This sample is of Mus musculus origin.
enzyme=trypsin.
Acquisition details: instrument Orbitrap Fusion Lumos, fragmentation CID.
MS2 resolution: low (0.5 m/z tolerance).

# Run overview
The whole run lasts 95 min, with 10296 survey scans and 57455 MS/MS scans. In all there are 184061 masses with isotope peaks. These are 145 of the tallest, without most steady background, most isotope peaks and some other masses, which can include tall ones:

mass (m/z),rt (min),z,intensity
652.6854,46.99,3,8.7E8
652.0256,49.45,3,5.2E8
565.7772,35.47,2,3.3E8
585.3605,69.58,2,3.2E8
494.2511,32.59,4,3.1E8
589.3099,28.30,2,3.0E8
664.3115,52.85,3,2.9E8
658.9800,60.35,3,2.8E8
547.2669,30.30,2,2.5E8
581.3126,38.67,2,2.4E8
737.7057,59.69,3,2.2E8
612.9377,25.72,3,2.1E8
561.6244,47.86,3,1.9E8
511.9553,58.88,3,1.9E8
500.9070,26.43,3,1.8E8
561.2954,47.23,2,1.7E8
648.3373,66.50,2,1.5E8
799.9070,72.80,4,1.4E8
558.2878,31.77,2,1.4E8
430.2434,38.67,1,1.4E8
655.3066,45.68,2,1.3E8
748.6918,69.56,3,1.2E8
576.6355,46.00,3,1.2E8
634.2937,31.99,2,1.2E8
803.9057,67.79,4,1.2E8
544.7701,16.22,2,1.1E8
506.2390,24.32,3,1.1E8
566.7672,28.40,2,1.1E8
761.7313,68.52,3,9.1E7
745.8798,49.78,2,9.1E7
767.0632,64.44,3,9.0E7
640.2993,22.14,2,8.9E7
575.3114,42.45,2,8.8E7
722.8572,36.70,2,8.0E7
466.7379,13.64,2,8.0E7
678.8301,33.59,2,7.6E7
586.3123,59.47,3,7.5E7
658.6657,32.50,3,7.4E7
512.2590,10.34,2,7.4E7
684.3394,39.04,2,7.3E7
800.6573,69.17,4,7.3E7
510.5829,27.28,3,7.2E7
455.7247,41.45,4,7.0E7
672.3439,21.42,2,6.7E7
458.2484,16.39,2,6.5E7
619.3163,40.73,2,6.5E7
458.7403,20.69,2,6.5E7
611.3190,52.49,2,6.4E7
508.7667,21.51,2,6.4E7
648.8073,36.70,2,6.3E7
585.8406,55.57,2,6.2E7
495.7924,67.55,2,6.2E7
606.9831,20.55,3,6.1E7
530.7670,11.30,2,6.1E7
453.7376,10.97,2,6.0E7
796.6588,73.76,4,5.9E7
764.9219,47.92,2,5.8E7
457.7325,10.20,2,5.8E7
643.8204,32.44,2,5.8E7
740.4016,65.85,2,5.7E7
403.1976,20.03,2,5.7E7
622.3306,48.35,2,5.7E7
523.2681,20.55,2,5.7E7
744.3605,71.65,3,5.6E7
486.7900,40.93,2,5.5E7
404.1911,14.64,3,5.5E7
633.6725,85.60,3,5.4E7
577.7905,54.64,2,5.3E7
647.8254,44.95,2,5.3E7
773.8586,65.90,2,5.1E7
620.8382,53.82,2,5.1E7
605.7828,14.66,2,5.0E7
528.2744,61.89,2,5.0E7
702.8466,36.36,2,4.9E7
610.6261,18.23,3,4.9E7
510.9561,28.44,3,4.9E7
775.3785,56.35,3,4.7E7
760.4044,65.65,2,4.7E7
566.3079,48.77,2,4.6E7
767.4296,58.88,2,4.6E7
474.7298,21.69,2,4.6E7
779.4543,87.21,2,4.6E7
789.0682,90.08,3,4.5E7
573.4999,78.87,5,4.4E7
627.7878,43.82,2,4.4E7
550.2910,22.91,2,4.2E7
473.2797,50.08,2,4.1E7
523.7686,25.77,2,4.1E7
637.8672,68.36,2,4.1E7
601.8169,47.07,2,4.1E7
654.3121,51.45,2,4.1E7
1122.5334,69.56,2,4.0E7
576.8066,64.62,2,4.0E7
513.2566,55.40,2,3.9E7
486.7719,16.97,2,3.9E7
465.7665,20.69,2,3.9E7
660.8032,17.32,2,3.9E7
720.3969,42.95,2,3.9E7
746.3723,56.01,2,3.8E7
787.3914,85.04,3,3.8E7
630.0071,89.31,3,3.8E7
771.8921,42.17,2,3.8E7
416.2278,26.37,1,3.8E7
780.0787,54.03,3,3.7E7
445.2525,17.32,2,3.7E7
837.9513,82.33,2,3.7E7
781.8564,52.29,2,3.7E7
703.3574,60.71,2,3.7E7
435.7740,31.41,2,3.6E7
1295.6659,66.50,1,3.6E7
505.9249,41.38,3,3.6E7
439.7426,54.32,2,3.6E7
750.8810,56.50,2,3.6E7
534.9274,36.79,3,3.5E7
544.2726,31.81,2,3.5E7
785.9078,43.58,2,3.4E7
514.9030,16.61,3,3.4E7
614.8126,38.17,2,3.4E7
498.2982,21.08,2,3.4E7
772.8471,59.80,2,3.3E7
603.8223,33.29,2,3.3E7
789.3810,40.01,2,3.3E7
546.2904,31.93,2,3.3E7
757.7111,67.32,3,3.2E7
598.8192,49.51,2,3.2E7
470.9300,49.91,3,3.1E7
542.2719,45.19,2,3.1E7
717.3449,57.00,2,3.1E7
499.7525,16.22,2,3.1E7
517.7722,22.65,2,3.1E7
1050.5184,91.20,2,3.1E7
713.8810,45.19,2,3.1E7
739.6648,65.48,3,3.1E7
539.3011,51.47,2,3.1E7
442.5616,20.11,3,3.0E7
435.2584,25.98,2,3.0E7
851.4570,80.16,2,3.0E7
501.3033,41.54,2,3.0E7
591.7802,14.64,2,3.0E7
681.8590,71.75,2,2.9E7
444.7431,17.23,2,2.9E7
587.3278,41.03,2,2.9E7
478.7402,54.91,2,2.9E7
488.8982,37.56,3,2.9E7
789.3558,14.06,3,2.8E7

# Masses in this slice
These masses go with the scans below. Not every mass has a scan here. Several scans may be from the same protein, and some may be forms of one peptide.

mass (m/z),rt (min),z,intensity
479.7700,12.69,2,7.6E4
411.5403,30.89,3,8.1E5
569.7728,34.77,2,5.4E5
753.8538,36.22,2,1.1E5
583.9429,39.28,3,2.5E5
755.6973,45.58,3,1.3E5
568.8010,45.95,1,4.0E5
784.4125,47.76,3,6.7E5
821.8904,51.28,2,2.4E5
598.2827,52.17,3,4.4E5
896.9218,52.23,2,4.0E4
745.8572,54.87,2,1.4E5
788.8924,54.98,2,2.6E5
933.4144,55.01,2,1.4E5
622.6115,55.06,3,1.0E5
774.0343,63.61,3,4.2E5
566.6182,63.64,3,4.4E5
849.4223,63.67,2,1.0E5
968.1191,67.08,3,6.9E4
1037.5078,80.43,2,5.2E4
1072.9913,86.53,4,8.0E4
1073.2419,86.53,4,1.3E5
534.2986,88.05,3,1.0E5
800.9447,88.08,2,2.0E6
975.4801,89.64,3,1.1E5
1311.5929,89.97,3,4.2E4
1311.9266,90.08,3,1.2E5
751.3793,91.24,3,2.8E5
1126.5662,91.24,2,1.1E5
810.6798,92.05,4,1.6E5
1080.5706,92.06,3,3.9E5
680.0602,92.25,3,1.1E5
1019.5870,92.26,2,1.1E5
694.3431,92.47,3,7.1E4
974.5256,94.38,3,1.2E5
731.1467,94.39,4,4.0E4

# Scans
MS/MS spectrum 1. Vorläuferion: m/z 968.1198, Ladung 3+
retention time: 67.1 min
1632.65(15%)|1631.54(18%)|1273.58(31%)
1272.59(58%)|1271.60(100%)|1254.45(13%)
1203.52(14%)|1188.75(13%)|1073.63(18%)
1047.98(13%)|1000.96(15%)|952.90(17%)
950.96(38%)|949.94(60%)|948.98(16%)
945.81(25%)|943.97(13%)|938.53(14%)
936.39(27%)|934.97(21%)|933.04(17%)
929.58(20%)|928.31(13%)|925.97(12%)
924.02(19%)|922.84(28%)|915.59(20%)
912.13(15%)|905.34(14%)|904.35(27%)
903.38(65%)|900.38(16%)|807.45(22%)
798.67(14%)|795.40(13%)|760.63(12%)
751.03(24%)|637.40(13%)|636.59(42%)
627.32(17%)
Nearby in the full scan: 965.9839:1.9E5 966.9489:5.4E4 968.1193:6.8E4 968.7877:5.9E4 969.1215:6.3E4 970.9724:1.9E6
Assignments: 1271.60 [y12+], 903.38 [y8+], 1272.59 [y12+ isotope], 636.59 [y12++], 904.35 [y8+ isotope], 751.03 [b15-H2O++], 807.45 [b16-H2O++], 934.97 [b19-H2O++], 915.59 [b18++], 1631.54 [b16+], 1073.63 [y10+], 1632.65 [b16+ isotope], 1000.96 [y19++ or b20++], 1203.52 [b12+], 943.97 [b19++]
ID: EESTSGSSHAVMDISLPTGIGANEEDLR (prob. 0.60)
Source protein: Complement C5 (C5, P06684), if the peptide is right

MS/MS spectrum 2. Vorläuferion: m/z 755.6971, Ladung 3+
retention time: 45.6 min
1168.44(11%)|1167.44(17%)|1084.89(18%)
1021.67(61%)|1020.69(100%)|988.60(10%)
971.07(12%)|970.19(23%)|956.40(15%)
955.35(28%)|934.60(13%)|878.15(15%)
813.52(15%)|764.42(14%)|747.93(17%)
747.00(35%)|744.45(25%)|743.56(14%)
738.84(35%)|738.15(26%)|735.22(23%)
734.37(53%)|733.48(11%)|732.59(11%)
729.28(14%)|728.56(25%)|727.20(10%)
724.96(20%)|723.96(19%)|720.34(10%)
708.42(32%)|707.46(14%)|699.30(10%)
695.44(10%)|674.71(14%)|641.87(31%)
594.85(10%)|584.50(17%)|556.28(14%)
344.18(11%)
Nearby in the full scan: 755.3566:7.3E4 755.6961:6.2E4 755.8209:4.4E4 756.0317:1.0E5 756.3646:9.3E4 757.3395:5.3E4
Assignments: 1020.69 [y17++], 970.19 [y16++], 1084.89 [y18++], 813.52 [y13++], 878.15 [y14++], 764.42 [y6+], 934.60 [y15++]
ID: PQTALEYTFSM[Oxidation]SEPQTYKK (prob. 0.90)
Source protein: Sodium/potassium-transporting ATPase subunit beta-3 (Atp1b3, P97370)

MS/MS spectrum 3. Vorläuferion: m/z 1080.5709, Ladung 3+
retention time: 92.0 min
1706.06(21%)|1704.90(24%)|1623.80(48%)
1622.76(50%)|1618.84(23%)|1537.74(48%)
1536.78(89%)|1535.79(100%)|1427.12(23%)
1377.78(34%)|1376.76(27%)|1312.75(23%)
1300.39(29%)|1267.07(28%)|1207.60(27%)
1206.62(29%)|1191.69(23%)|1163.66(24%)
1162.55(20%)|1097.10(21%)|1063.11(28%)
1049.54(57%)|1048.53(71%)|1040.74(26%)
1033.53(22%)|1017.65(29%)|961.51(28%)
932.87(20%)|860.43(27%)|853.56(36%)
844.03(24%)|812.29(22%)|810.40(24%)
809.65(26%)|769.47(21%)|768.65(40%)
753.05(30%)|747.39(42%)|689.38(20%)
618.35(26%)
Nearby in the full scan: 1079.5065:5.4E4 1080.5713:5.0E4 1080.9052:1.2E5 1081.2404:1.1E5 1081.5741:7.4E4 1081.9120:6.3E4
Assignments: 1535.79 [y13+], 1536.78 [y13+ isotope], 1048.53 [y9+], 1049.54 [y9+ isotope], 1622.76 [y14+], 1623.80 [y14+ isotope], 747.39 [y6+], 768.65 [y13++], 753.05 [b14++], 1206.62 [b11+], 1017.65 [y18++], 961.51 [y8+], 1376.76 [b13+], 860.43 [y7+], 1207.60 [b11+ isotope], 618.35 [y5+], 809.65 [b15++], 844.03 [b16-H2O++], 1704.90 [b16+], 812.29 [y14++], 1706.06 [b16+ isotope], 689.38 [b13++], 932.87 [y16++]
ID: VNDLAHQLTTLGIQLSPYNLSTLEDLNTR (prob. 0.90)
Source protein: Dystrophin (Dmd, P11531)

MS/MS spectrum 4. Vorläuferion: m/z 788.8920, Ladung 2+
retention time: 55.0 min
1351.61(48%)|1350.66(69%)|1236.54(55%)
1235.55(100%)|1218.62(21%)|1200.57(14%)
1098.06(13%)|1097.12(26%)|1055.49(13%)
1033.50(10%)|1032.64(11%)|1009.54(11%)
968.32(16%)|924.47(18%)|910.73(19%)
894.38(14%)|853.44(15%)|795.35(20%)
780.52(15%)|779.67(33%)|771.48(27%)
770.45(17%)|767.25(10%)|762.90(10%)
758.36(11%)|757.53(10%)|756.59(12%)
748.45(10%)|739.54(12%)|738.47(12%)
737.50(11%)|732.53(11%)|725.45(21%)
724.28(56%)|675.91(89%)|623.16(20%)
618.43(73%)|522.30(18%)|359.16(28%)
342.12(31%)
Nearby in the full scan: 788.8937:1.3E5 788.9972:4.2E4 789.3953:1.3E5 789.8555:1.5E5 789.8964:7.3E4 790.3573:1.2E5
Assignments: 1235.55 [y11+], 675.91 [y12++], 618.43 [y11++], 1350.66 [y12+], 724.28 [y6+], 1236.54 [y11+ isotope], 1351.61 [y12+ isotope], 779.67 [parent-H2O++], 342.12 [b3+], 359.16 [y3+], 725.45 [y6+ isotope], 1218.62 [b11+], 623.16 [y5+], 795.35 [y7+], 522.30 [y4+], 853.44 [b8+], 1200.57 [b11-H2O+], 894.38 [y8+], 1055.49 [b10+], 732.53 [y13++], 1009.54 [y9+]
ID: LLDPEDVATTYPDK (prob. 0.99)
Source protein: Dystrophin (Dmd, P11531)

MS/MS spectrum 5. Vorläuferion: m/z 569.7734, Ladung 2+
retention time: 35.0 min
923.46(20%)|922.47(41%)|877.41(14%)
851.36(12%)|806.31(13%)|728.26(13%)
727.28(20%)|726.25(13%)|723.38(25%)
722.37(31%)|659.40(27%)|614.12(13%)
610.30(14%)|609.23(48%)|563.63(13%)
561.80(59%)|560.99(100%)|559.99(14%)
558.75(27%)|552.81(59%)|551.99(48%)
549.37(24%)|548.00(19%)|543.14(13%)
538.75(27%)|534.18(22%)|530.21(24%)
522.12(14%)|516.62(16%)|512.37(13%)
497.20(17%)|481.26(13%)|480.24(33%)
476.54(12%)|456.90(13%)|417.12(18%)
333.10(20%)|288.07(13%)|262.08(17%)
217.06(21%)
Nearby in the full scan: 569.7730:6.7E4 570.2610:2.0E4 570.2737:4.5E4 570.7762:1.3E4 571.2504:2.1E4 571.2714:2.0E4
Assignments: 560.99 [parent-H2O++], 609.23 [y5+], 922.47 [y8+], 480.24 [y4+], 722.37 [y6+], 659.40 [b6+], 530.21 [b5+], 217.06 [b2+], 333.10 [y3+], 923.46 [y8+ isotope], 417.12 [b4+], 262.08 [y2+], 877.41 [b8+], 610.30 [y5+ isotope], 806.31 [b7+], 288.07 [b3+], 481.26 [y4+ isotope], 851.36 [y7+]
ID: SEAELEFASR (prob. 0.99)
Source protein: Dystrophin (Dmd, P11531)

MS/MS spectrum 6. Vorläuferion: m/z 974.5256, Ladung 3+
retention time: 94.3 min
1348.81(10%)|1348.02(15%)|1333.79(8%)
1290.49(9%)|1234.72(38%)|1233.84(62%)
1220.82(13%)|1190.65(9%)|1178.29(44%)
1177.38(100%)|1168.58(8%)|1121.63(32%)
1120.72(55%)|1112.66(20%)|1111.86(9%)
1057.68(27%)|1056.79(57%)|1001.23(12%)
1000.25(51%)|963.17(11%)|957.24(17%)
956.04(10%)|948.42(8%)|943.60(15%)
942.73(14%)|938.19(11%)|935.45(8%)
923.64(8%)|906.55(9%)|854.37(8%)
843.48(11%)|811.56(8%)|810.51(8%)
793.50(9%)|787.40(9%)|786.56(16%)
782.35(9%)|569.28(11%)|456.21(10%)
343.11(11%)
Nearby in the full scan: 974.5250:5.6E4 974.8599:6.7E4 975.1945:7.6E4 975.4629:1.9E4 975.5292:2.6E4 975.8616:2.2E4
Assignments: 1177.38 [y22++], 1233.84 [y23++], 1056.79 [y20++], 1120.72 [y21++], 1000.25 [y19++], 786.56 [y15++], 1348.02 [y25++], 343.11 [b3+], 569.28 [b5+], 456.21 [b4+], 793.50 [b7-NH3+], 1290.49 [y24++], 906.55 [b8-NH3+], 782.35 [a7+], 1333.79 [b12-NH3+], 810.51 [b7+], 923.64 [b8+]
ID: LNDILLQLNSLISSVQEHGNSLDAISK (prob. 0.90)
Source protein: Macrophage scavenger receptor types I and II (Msr1, P30204)

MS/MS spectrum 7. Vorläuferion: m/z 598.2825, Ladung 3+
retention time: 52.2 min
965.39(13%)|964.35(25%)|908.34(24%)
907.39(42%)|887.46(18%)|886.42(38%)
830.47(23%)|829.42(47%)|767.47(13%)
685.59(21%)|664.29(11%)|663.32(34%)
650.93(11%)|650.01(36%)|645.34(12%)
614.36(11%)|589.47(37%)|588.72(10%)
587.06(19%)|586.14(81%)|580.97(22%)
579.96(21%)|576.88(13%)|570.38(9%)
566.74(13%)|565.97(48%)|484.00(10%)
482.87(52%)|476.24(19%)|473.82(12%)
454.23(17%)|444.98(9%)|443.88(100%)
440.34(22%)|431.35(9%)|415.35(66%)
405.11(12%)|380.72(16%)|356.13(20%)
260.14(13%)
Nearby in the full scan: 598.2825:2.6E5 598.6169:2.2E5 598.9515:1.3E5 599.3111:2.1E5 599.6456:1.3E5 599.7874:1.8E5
Assignments: 443.88 [y8++], 415.35 [y7++], 482.87 [b8++], 565.97 [y10++], 829.42 [y7+], 907.39 [b7+], 886.42 [y8+], 663.32 [b5+], 964.35 [b8+], 908.34 [b7+ isotope], 830.47 [y7+ isotope], 579.96 [b10-H2O++], 887.46 [y8+ isotope], 454.23 [b7++], 380.72 [b6++], 767.47 [b13++], 965.39 [b8+ isotope], 260.14 [y2+], 645.34 [b11++ or b5-H2O+], 405.11 [b3+], 473.82 [b8-H2O++], 664.29 [b5+ isotope], 588.72 [b10++]
ID: KM[Oxidation]EEEPFGPDLEDLK (prob. 0.99)
Source protein: Dystrophin (Dmd, P11531)

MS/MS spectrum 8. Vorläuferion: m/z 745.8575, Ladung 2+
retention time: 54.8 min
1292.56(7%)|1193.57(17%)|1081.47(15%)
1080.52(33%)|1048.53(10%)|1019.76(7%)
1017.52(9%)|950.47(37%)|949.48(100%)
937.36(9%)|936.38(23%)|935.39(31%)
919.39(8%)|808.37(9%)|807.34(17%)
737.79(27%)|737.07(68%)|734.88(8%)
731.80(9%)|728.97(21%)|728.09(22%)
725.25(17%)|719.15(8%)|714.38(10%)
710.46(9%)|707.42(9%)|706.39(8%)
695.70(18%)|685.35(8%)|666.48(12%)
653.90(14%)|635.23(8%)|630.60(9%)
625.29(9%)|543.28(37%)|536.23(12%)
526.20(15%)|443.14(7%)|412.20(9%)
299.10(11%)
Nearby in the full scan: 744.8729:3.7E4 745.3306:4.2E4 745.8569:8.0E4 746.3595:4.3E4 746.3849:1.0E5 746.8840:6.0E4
Assignments: 737.07 [parent-H2O++], 935.39 [y8+], 936.38 [y8+ isotope], 695.70 [y12++], 807.34 [y7+], 536.23 [y4+], 1048.53 [y9+], 808.37 [y7+ isotope], 706.39 [y6+], 635.23 [y5+], 443.14 [b4+], 1292.56 [y11+]
ID: TPDELQTAVEEMK (prob. 0.99)
Source protein: Dystrophin (Dmd, P11531)

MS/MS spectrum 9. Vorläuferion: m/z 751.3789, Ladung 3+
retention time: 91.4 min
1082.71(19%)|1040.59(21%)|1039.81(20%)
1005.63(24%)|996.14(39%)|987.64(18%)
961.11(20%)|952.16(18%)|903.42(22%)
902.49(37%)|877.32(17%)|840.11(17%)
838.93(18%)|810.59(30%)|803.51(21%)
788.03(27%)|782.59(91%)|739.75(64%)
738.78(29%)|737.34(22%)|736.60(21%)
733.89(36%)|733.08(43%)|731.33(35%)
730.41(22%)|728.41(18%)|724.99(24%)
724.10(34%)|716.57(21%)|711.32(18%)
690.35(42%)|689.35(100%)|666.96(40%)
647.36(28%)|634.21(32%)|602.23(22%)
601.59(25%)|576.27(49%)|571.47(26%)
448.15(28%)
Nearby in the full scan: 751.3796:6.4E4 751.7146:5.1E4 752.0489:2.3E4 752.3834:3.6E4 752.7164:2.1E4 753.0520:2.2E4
Assignments: 689.35 [y6+], 782.59 [b14++], 576.27 [y5+], 733.08 [b13++], 690.35 [y6+ isotope], 666.96 [b12-H2O++], 996.14 [b18++], 902.49 [y8+], 724.10 [b13-H2O++], 448.15 [y4+], 647.36 [b5+], 730.41 [b6-H2O+], 903.42 [y8+ isotope], 803.51 [y15++], 1039.81 [b19++], 838.93 [b15++], 877.32 [b7+]
ID: FLSWITEAETTANVLQDASR (prob. 0.90)
Source protein: Dystrophin (Dmd, P11531)

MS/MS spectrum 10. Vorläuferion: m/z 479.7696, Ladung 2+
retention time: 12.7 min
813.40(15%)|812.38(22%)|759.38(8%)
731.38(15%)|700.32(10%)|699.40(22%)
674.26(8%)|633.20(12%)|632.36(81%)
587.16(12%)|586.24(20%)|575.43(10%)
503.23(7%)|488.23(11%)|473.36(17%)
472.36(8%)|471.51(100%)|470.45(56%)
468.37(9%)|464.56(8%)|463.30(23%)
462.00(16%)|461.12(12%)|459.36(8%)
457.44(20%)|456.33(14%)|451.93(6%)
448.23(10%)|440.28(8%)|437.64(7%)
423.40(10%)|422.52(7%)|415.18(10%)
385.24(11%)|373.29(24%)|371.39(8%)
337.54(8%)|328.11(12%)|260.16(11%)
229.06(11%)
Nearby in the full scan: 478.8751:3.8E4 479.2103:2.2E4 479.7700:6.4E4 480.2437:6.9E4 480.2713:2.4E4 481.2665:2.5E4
Assignments: 470.45 [parent-H2O++], 373.29 [y3+], 812.38 [b7+], 699.40 [b6+], 586.24 [b5+], 328.11 [a3+], 260.16 [y2+], 488.23 [y4+], 700.32 [b6+ isotope], 674.26 [y6+], 337.54 [y6++]
ID: RQADDLLK (prob. 0.99)
Source protein: Dystrophin (Dmd, P11531)

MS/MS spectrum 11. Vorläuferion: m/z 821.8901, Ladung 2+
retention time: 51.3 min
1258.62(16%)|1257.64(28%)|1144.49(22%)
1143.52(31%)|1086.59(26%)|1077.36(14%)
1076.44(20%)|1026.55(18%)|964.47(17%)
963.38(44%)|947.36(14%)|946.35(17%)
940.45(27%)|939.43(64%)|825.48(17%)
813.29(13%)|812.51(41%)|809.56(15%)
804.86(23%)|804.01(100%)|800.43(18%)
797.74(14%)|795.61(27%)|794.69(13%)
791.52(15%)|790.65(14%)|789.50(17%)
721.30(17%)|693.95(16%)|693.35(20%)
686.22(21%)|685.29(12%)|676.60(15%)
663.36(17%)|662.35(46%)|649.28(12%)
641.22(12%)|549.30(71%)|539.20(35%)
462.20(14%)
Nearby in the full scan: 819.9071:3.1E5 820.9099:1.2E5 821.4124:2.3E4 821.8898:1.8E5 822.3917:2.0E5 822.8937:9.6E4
Assignments: 549.30 [y5+], 939.43 [y8+], 662.35 [y6+], 963.38 [b8-H2O+], 812.51 [parent-H2O++], 539.20 [b5-H2O+], 1143.52 [y10+], 1257.64 [y11+], 940.45 [y8+ isotope], 1086.59 [y9+], 1144.49 [y10+ isotope], 686.22 [b6-H2O+], 693.35 [y12++], 1076.44 [b9-H2O+], 800.43 [b7-H2O+], 663.36 [y6+ isotope], 964.47 [b8-H2O+ isotope], 825.48 [y7+], 1258.62 [y11+ isotope], 1077.36 [b9-H2O+ isotope], 462.20 [y4+]
ID: EQQNGFNYLSDTVK (prob. 0.99)
Source protein: Dystrophin (Dmd, P11531)

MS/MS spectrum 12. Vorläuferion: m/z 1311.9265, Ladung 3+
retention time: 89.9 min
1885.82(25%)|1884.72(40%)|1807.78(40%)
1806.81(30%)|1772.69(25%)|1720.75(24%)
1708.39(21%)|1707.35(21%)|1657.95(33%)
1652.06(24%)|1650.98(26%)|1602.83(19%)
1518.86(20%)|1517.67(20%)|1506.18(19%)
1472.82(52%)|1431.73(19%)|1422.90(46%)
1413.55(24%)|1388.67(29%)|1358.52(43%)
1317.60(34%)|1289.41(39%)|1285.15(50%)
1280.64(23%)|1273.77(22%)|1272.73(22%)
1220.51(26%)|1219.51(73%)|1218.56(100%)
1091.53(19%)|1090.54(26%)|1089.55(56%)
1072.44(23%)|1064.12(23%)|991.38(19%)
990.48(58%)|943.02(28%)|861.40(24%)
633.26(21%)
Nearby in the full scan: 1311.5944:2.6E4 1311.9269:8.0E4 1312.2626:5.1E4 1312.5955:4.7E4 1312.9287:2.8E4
Assignments: 1218.56 [y10+], 1219.51 [y10+ isotope], 990.48 [y8+], 1089.55 [y9+], 1422.90 [b27++], 1358.52 [b26++], 1884.72 [b18+], 1317.60 [y11+], 1657.95 [y30-H2O++], 1806.81 [y16+], 1388.67 [y12+], 943.02 [b18++], 1650.98 [b31++], 1090.54 [y9+ isotope], 1885.82 [b18+ isotope], 861.40 [y7+], 1413.55 [b13+], 1072.44 [b10+], 1064.12 [b20++], 1707.35 [b32++], 633.26 [y5+], 1518.86 [y13+ isotope], 1517.67 [y13+], 991.38 [y8+ isotope]
ID: EGDELGEGERPEDDTAAIELSSDEAVEVEEVIEESR selected as M+1 (prob. 0.90)
Source protein: Caveolae-associated protein 1 (Cavin1, O54724)

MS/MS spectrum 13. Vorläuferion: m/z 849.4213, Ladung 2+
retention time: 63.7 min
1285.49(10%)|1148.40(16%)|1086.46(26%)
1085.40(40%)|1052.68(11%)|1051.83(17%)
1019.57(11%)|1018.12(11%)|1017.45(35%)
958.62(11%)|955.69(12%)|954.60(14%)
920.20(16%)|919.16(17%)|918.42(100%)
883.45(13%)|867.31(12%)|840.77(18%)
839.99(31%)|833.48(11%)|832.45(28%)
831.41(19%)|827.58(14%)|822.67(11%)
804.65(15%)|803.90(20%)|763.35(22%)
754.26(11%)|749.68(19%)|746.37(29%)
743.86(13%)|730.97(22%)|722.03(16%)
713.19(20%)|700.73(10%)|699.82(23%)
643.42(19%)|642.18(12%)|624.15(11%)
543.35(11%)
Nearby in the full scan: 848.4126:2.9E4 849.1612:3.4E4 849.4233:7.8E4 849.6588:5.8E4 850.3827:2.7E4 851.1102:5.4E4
Assignments: 839.99 [parent-H2O++], 699.82 [y12++], 643.42 [y11++], 1148.40 [y10+], 1285.49 [y11+]
ID: WIIHADELLDESEK (prob. 0.90)
Source protein: Dystrophin (Dmd, P11531)

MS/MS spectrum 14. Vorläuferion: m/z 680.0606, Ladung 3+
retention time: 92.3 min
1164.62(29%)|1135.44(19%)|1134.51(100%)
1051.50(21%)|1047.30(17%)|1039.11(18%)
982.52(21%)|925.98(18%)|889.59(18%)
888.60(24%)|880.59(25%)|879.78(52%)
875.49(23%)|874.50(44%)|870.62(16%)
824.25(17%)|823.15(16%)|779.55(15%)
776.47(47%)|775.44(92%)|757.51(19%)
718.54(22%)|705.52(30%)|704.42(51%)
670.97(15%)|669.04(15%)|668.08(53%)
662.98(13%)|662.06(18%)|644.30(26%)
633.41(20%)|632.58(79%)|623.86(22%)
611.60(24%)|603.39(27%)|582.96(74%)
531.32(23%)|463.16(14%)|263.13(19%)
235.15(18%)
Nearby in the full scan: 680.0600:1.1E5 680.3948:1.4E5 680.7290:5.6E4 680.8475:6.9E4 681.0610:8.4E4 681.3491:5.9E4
Assignments: 775.44 [y7+], 632.58 [b11++], 582.96 [b10++], 668.08 [b12++], 704.42 [y6+], 776.47 [y7+ isotope], 874.50 [y8+], 705.52 [y6+ isotope], 1164.62 [b10+], 603.39 [y5+], 888.60 [y16++], 875.49 [y8+ isotope], 718.54 [b13++], 1051.50 [b9+], 263.13 [b2+], 757.51 [y7-H2O+], 235.15 [a2+], 779.55 [y14-H2O++], 463.16 [b4+]
ID: YVLSPYTLNLVATPLFVK (prob. 0.90)
Source protein: Complement C5 (C5, P06684)

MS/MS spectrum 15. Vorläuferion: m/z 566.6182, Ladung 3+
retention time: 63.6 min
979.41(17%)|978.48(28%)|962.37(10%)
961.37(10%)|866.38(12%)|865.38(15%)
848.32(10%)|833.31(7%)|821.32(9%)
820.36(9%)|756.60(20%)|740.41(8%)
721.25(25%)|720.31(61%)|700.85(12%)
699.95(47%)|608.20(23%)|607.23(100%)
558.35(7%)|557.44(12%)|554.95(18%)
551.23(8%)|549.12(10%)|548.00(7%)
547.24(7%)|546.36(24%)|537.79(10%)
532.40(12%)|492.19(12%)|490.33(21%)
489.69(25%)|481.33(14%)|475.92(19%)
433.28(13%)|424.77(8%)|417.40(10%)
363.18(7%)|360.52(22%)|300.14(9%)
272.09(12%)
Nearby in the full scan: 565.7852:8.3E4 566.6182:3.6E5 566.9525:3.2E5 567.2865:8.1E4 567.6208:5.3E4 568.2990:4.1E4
Assignments: 607.23 [y5+], 720.31 [y6+], 699.95 [y12++], 978.48 [b8+], 721.25 [y6+ isotope], 489.69 [b8++], 546.36 [b9++], 608.20 [y5+ isotope], 756.60 [y13++], 979.41 [b8+ isotope], 865.38 [b7+], 433.28 [b7++], 272.09 [a2+], 492.19 [y4+], 417.40 [y7++], 300.14 [b2+], 363.18 [y3+], 833.31 [y7+]
ID: WIIHADELLDESEK (prob. 0.99)
Source protein: Dystrophin (Dmd, P11531)

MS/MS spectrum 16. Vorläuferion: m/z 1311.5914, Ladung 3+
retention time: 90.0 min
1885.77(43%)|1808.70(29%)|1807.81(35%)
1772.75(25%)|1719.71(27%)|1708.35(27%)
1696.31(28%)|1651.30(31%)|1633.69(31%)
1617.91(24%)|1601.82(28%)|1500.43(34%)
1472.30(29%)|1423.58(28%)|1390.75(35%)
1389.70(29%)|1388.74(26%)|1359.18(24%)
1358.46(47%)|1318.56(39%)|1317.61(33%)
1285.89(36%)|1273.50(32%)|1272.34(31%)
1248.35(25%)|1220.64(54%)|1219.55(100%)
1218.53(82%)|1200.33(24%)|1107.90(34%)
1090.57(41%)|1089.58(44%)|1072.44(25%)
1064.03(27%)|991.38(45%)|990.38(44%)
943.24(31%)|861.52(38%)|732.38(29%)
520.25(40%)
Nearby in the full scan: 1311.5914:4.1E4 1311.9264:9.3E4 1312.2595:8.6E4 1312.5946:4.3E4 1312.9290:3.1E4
Assignments: 1218.53 [y10+], 1358.46 [b26++], 1089.58 [y9+], 990.38 [y8+], 520.25 [y4+], 1318.56 [y24++], 861.52 [y7+], 1107.90 [b21++], 1317.61 [y11+], 1273.50 [b24++], 943.24 [b18++], 1472.30 [b28++], 732.38 [y6+], 1064.03 [b20++], 1719.71 [y15+], 1388.74 [y12+], 1072.44 [b10+]
ID: EGDELGEGERPEDDTAAIELSSDEAVEVEEVIEESR (prob. 0.90)
Source protein: Caveolae-associated protein 1 (Cavin1, O54724)

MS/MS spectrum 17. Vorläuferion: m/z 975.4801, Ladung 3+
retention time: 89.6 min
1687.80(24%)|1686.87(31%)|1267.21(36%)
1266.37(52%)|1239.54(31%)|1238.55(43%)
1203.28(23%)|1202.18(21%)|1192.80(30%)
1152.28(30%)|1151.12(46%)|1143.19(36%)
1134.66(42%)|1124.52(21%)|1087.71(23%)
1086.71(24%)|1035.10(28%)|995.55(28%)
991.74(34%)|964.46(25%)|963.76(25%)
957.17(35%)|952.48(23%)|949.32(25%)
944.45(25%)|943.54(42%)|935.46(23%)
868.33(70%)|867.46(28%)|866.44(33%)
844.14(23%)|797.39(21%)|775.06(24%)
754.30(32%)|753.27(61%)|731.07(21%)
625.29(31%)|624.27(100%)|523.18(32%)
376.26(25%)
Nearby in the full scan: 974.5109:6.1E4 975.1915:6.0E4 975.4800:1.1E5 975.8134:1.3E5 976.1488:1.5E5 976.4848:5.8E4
Assignments: 624.27 [y5+], 753.27 [y6+], 1266.37 [b23-H2O++], 1151.12 [b21++], 1238.55 [y10+], 1143.19 [y20++], 866.44 [y7+], 754.30 [y6+ isotope], 523.18 [y4+], 1686.87 [b16+], 625.29 [y5+ isotope], 1239.54 [y10+ isotope], 1192.80 [b22-H2O++], 995.55 [y8+], 1035.10 [y18++], 376.26 [y3+], 1086.71 [b20++], 1687.80 [b16+ isotope], 952.48 [b10-H2O+], 844.14 [b16++], 731.07 [b14++], 1124.52 [y9+], 797.39 [y13++]
ID: LLAQTLTDGGVM[Oxidation]DELINEELETFNSR (prob. 0.90)
Source protein: Dystrophin (Dmd, P11531)

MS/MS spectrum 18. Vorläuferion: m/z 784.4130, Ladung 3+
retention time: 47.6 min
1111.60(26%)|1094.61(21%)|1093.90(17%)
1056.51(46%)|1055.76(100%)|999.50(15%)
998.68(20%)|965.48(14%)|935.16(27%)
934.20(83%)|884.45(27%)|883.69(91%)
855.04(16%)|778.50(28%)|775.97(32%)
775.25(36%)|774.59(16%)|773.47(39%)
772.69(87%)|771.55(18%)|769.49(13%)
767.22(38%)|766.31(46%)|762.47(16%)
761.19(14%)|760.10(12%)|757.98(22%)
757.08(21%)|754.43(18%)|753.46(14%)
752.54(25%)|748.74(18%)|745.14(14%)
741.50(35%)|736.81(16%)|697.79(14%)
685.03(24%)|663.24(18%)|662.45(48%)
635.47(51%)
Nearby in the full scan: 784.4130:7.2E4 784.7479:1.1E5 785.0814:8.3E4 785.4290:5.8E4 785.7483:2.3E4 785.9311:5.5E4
Assignments: 1055.76 [y20++], 883.69 [y17++], 934.20 [y18++], 635.47 [y11++], 741.50 [y13++], 778.50 [parent-H2O+++], 1111.60 [y9+], 685.03 [y12++], 998.68 [y19++], 754.43 [b8-NH3+], 771.55 [b8+], 855.04 [y16++], 965.48 [b10-H2O+]
ID: QLNETGGAVLVSAPIRPEEQDK (prob. 0.99)
Source protein: Dystrophin (Dmd, P11531)

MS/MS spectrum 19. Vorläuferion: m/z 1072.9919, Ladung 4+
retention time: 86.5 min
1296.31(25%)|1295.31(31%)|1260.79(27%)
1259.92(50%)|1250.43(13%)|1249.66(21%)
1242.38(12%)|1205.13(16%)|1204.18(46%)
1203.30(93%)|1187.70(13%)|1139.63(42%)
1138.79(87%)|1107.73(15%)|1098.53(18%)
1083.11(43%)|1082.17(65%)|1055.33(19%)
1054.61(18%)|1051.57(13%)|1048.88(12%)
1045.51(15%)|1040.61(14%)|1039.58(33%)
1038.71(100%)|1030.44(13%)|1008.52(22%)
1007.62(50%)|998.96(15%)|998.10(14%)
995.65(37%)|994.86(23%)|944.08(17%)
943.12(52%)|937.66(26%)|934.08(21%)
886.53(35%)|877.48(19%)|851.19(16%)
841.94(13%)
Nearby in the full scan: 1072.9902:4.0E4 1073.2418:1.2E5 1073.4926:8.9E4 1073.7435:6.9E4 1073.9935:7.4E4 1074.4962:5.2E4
Assignments: 1038.71 [y18++], 1203.30 [y21++], 1138.79 [y20++], 1082.17 [y19++], 943.12 [b18++], 1007.62 [b19++], 1259.92 [y22++], 886.53 [b17++], 1295.31 [y23++], 937.66 [y16++], 851.19 [b16++], 1107.73 [b21++]
ID: EGDELGEGERPEDDTAAIELSSDEAVEVEEVIEESRAER (prob. 0.90)
Source protein: Caveolae-associated protein 1 (Cavin1, O54724)

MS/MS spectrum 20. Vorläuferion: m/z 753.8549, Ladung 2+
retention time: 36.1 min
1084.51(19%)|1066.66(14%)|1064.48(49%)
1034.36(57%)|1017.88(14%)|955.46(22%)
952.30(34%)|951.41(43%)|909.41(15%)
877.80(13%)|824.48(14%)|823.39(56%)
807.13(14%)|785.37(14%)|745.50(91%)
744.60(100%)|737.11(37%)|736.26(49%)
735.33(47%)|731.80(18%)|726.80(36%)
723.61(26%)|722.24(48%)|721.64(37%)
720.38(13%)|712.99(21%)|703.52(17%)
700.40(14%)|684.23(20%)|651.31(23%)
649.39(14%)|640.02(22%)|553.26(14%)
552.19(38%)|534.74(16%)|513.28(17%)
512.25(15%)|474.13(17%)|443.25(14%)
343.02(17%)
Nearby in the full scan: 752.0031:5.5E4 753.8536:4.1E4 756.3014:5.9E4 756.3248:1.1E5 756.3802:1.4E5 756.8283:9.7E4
Against scan 8, this peptide measures about 15.99 Da heavier. Recurring here: scan 8's b4+. Shifted by that mass: scan 8's y4+ to 552.19, y5+ to 651.31, y6+ to 722.24, y7+ to 823.39, y8+ to 951.41.
Assignments: 744.60 [parent-H2O++], 823.39 [y7+], 1064.48 [y9+], 722.24 [y6+], 951.41 [y8+], 552.19 [y4+], 651.31 [y5+], 955.46 [b9+], 684.23 [b6+], 1084.51 [b10+], 703.52 [y12++], 785.37 [b7+], 824.48 [y7+ isotope], 553.26 [y4+ isotope], 443.25 [b4+]
ID: TPDELQTAVEEM[Oxidation]K (prob. 0.99)
Source protein: Dystrophin (Dmd, P11531)

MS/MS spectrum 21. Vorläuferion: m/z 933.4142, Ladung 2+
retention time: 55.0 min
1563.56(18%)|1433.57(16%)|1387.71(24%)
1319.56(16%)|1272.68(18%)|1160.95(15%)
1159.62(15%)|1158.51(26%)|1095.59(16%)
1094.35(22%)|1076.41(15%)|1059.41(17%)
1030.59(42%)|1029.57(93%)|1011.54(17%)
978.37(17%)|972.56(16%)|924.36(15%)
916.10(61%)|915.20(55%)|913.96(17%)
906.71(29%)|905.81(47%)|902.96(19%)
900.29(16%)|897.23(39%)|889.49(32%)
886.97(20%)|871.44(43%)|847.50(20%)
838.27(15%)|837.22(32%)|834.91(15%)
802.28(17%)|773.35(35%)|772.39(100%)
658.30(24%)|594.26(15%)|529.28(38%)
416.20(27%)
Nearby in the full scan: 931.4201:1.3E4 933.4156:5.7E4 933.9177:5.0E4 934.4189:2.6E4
Assignments: 772.39 [y6+], 1029.57 [y9+], 871.44 [y7+], 1030.59 [y9+ isotope], 529.28 [y4+], 773.35 [y6+ isotope], 837.22 [b7+], 416.20 [y3+], 1158.51 [y10+], 1387.71 [y12+], 658.30 [y5+], 1094.35 [b10+], 1563.56 [b14+], 1272.68 [y11+], 802.28 [y14++], 1011.54 [y9-H2O+], 1433.57 [b13-NH3+], 972.56 [y8+], 838.27 [b7+ isotope], 1159.62 [y10+ isotope], 924.36 [parent-H2O++], 594.26 [b5+], 1076.41 [b10-H2O+]
ID: DM[Oxidation]SEDNEGTVNELLQR (prob. 0.99)
Source protein: Dystrophin (Dmd, P11531)

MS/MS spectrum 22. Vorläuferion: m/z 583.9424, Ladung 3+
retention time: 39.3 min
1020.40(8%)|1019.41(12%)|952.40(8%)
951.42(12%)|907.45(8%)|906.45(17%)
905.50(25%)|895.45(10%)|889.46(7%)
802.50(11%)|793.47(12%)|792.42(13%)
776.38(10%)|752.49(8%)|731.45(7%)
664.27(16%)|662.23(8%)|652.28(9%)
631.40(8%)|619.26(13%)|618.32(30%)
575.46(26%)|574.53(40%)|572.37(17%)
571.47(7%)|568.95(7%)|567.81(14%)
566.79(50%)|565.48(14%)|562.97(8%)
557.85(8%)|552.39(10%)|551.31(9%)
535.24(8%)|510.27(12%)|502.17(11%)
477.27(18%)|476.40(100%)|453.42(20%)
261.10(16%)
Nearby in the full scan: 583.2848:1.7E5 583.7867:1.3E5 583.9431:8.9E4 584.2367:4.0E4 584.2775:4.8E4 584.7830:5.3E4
Assignments: 566.79 [b9++], 618.32 [y5+], 905.50 [b7+], 453.42 [b7++], 906.45 [b7+ isotope], 619.26 [y5+ isotope], 1019.41 [b8+], 510.27 [b8++], 802.50 [b13++], 1020.40 [b8+ isotope], 662.23 [b5+], 557.85 [b9-H2O++], 631.40 [b10++], 731.45 [y6+]
ID: HM[Oxidation]ETFDQNIEQITK (prob. 0.90)
Source protein: Dystrophin (Dmd, P11531)

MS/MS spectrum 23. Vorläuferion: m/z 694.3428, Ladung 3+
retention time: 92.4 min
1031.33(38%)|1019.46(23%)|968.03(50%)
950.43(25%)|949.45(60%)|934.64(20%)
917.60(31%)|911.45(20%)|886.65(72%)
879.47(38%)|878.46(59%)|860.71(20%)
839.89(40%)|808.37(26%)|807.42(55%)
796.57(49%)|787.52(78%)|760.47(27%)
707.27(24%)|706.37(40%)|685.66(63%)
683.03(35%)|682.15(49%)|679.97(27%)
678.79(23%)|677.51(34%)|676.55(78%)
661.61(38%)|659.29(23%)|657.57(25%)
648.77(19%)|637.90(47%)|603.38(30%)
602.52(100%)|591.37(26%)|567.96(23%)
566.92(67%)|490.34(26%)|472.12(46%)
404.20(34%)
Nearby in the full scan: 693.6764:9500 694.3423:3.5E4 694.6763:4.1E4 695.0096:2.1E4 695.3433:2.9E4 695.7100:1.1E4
Assignments: 602.52 [b10++], 787.52 [b14-H2O++ or y14-H2O++], 566.92 [b9++], 949.45 [y9+], 878.46 [y8+], 807.42 [y7+], 968.03 [b17++], 796.57 [y14++ or b14++], 637.90 [b11++], 706.37 [y6+], 879.47 [y8+ isotope], 404.20 [y7++], 917.60 [b16++], 808.37 [y7+ isotope], 591.37 [y5+], 490.34 [y4+], 950.43 [y9+ isotope], 707.27 [y6+ isotope], 1019.46 [b8+], 860.71 [b15++]
ID: EM[Oxidation]NVLTEWLAATDTELTK (prob. 0.90)
Source protein: Dystrophin (Dmd, P11531)

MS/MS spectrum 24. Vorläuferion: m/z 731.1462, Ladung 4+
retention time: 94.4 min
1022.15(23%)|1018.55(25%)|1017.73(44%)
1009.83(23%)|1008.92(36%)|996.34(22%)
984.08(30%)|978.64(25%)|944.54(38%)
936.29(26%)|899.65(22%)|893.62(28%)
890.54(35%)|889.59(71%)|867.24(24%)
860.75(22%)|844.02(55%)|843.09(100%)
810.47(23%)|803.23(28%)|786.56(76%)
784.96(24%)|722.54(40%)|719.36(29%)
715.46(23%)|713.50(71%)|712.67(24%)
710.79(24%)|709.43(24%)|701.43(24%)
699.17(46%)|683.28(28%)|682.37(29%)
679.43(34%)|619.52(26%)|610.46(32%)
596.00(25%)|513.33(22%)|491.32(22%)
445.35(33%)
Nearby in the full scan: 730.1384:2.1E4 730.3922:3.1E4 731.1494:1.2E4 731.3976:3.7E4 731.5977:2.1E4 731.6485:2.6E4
Assignments: 843.09 [y16++], 786.56 [y15++], 699.17 [y13++], 719.36 [b13++], 682.37 [b6+], 810.47 [b7+], 715.46 [y7-H2O+], 860.75 [y24+++], 899.65 [y17++]
ID: LNDILLQLNSLISSVQEHGNSLDAISK (prob. 0.90)
Source protein: Macrophage scavenger receptor types I and II (Msr1, P30204)

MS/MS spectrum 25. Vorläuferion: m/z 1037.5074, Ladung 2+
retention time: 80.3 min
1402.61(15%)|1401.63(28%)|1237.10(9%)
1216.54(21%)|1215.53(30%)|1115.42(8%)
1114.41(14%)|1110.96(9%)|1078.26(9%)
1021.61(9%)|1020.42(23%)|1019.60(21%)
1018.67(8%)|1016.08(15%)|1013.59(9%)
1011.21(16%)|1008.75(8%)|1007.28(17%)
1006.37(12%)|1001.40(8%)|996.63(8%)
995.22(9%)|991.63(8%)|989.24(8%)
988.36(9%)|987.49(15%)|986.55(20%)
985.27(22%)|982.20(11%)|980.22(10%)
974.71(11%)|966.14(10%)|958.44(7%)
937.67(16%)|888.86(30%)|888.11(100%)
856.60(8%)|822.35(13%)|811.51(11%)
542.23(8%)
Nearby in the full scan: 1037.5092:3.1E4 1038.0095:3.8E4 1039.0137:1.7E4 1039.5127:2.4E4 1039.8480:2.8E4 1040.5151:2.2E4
Assignments: 888.11 [y14++], 1215.53 [y9+], 1401.63 [y11+], 985.27 [y7+], 1216.54 [y9+ isotope], 937.67 [y15++], 1402.61 [y11+ isotope], 1114.41 [y8+], 822.35 [y6+], 542.23 [b5-H2O+], 1115.42 [y8+ isotope]
ID: LSVPYLSVTEYEIM[Oxidation]EER (prob. 0.90)
Source protein: Dystrophin (Dmd, P11531)

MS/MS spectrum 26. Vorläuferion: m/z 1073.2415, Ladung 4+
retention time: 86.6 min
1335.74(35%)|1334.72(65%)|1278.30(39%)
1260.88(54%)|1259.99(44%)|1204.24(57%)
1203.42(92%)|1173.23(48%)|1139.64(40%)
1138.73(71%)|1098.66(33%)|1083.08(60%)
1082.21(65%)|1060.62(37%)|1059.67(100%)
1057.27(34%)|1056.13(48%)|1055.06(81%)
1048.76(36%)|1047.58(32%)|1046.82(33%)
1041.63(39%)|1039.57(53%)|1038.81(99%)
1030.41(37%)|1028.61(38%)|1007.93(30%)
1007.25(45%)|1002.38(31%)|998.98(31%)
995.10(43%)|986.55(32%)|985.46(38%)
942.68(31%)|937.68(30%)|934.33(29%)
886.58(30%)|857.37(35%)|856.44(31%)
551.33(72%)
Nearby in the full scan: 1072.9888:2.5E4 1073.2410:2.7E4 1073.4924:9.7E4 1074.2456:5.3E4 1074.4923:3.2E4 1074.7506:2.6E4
Assignments: 1203.42 [y21++], 1138.73 [y20++], 1082.21 [y19++], 1259.99 [y22++], 886.58 [b17++], 1007.93 [b19++], 937.68 [y16++], 934.33 [b18-H2O++ or b18-NH3++]
ID: EGDELGEGERPEDDTAAIELSSDEAVEVEEVIEESRAER selected as M+1 (prob. 0.60)
Source protein: Caveolae-associated protein 1 (Cavin1, O54724), if the peptide is right

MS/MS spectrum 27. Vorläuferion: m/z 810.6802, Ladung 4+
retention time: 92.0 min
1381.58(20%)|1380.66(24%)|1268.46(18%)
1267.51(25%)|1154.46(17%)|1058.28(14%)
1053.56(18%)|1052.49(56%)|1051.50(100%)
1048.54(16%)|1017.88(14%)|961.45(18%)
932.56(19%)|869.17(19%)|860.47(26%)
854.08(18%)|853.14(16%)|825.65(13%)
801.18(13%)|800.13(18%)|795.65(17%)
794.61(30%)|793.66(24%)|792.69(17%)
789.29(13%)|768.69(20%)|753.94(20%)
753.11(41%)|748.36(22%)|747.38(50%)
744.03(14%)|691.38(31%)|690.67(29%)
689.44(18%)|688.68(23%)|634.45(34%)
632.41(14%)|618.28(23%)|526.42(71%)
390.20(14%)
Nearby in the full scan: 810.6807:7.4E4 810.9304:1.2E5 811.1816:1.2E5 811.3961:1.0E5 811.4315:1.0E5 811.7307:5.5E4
The same neutral mass as scan 3, at another charge and at about the same time. Recurring here: scan 3's y5+, y6+, y7+, y8+, y9+, y13++, y16++ and y18++.
Assignments: 747.38 [y6+], 753.11 [b14++], 860.47 [y7+], 618.28 [y5+], 748.36 [y6+ isotope], 768.69 [y13++], 932.56 [y16++], 961.45 [y8+], 853.14 [b16++], 1048.54 [y9+], 744.03 [b14-H2O++], 1017.88 [y18++], 632.41 [b12++ or b6-H2O+], 390.20 [y3+]
ID: VNDLAHQLTTLGIQLSPYNLSTLEDLNTR (prob. 0.90)
Source protein: Dystrophin (Dmd, P11531)

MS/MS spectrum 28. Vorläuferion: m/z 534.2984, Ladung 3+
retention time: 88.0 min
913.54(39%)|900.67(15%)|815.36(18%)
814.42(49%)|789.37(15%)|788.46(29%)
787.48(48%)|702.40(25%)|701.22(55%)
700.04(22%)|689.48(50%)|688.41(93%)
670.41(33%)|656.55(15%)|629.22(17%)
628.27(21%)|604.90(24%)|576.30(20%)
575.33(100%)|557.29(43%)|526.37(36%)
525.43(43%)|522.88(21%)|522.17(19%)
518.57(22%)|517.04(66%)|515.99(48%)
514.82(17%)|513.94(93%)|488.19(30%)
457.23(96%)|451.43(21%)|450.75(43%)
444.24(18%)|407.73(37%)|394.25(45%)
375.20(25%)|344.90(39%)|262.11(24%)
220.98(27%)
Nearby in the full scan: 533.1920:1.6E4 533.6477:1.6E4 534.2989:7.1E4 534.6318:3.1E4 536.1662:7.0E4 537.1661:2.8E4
Assignments: 575.33 [y5+], 457.23 [b9++], 513.94 [b10++], 688.41 [y6+], 701.22 [b7+], 689.48 [y6+ isotope], 814.42 [b8+], 787.48 [y7+], 394.25 [y7++], 450.75 [y8++], 557.29 [b11++], 913.54 [b9+], 344.90 [y6++], 407.73 [b8++], 670.41 [b13++], 488.19 [y4+], 788.46 [y7+ isotope], 375.20 [y3+], 702.40 [b7+ isotope], 262.11 [y2+], 604.90 [b12-H2O++], 700.04 [y13++], 576.30 [y5+ isotope], 815.36 [b8+ isotope], 900.67 [y8+]
ID: SDQVN[Deamidated]GVLVLSLLDK (prob. 0.85) or SDQ[Deamidated]VNGVLVLSLLDK (prob. 0.10)
Source protein: Caveolae-associated protein 1 (Cavin1, O54724)

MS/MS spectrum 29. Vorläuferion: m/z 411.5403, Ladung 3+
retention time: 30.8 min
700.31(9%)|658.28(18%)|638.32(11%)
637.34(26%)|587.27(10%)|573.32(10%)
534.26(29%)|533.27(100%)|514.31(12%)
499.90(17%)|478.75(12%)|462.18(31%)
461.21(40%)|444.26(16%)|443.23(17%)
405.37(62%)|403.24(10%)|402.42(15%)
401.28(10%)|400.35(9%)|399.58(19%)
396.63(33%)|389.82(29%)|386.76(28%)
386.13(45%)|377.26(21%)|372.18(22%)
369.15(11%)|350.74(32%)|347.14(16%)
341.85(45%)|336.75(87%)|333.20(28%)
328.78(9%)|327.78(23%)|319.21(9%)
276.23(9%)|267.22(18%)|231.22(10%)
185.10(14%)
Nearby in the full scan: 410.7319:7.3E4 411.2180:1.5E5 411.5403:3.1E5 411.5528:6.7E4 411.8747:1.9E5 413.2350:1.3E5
Assignments: 533.27 [y4+], 341.85 [b6-H2O++], 386.13 [b7++], 350.74 [b6++], 462.18 [y3+], 534.26 [y4+ isotope], 333.20 [y2+], 372.18 [b3+], 267.22 [y4++], 499.90 [y8++], 587.27 [b5+], 573.32 [y9++], 700.31 [b6+]
ID: SFHQSLAEWK (prob. 0.99)
Source protein: Sodium/potassium-transporting ATPase subunit beta-3 (Atp1b3, P97370)

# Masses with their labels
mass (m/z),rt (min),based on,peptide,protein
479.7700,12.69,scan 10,RQADDLLK,Dmd
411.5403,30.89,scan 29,SFHQSLAEWK,Atp1b3
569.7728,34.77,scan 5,SEAELEFASR,Dmd
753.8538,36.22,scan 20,TPDELQTAVEEM[Oxidation]K,Dmd
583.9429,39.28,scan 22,HM[Oxidation]ETFDQNIEQITK,Dmd
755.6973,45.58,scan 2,PQTALEYTFSM[Oxidation]SEPQTYKK,Atp1b3
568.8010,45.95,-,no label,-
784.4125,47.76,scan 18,QLNETGGAVLVSAPIRPEEQDK,Dmd
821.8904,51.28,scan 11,EQQNGFNYLSDTVK,Dmd
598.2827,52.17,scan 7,KM[Oxidation]EEEPFGPDLEDLK,Dmd
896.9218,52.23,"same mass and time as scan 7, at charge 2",KM[Oxidation]EEEPFGPDLEDLK,Dmd
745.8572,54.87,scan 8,TPDELQTAVEEMK,Dmd
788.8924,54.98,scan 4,LLDPEDVATTYPDK,Dmd
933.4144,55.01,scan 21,DM[Oxidation]SEDNEGTVNELLQR,Dmd
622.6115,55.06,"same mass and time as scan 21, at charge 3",DM[Oxidation]SEDNEGTVNELLQR,Dmd
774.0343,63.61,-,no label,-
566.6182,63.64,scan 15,WIIHADELLDESEK,Dmd
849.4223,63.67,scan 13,WIIHADELLDESEK,Dmd
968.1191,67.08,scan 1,EESTSGSSHAVMDISLPTGIGANEEDLR (uncertain),"C5, if the peptide is right"
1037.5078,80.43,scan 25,LSVPYLSVTEYEIM[Oxidation]EER,Dmd
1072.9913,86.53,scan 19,EGDELGEGERPEDDTAAIELSSDEAVEVEEVIEESRAER,Cavin1
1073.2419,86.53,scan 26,EGDELGEGERPEDDTAAIELSSDEAVEVEEVIEESRAER selected as M+1 (uncertain),"Cavin1, if the peptide is right"
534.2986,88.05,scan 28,SDQVN[Deamidated]GVLVLSLLDK (site uncertain),Cavin1
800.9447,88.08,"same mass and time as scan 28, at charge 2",SDQVN[Deamidated]GVLVLSLLDK (site uncertain),Cavin1
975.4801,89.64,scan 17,LLAQTLTDGGVM[Oxidation]DELINEELETFNSR,Dmd
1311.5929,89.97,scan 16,EGDELGEGERPEDDTAAIELSSDEAVEVEEVIEESR,Cavin1
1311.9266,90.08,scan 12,EGDELGEGERPEDDTAAIELSSDEAVEVEEVIEESR selected as M+1,Cavin1
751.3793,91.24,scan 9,FLSWITEAETTANVLQDASR,Dmd
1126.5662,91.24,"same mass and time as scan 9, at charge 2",FLSWITEAETTANVLQDASR,Dmd
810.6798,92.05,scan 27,VNDLAHQLTTLGIQLSPYNLSTLEDLNTR,Dmd
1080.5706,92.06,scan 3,VNDLAHQLTTLGIQLSPYNLSTLEDLNTR,Dmd
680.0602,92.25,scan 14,YVLSPYTLNLVATPLFVK,C5
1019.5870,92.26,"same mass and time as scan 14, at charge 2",YVLSPYTLNLVATPLFVK,C5
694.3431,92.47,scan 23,EM[Oxidation]NVLTEWLAATDTELTK,Dmd
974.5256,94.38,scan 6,LNDILLQLNSLISSVQEHGNSLDAISK,Msr1
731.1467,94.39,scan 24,LNDILLQLNSLISSVQEHGNSLDAISK,Msr1

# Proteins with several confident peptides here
- Scans 2 and 29: 2 peptides of Sodium/potassium-transporting ATPase subunit beta-3 (Atp1b3, P97370). These scans cover residues 8-17 and 87-105 of its 278 residues.
- Scans 3, 4, 5, 7, 8, 9, 10, 11, 13, 15, 17, 18, 20, 21, 22, 23, 25 and 27: 15 peptides of Dystrophin (Dmd, P11531). These scans cover residues 212-225, 475-489, 964-980, 993-1006, 1119-1128, 1191-1203, 1327-1352, 1581-1598, 1682-1709, 1817-1832, 1886-1893, 2269-2290, 2694-2713 and 2988-3016 of its 3678 residues.
- Scans 12, 16, 19 and 28: 3 peptides of Caveolae-associated protein 1 (Cavin1, O54724). These scans cover residues 48-62 and 184-222 of its 392 residues. Scan 26 may belong here too.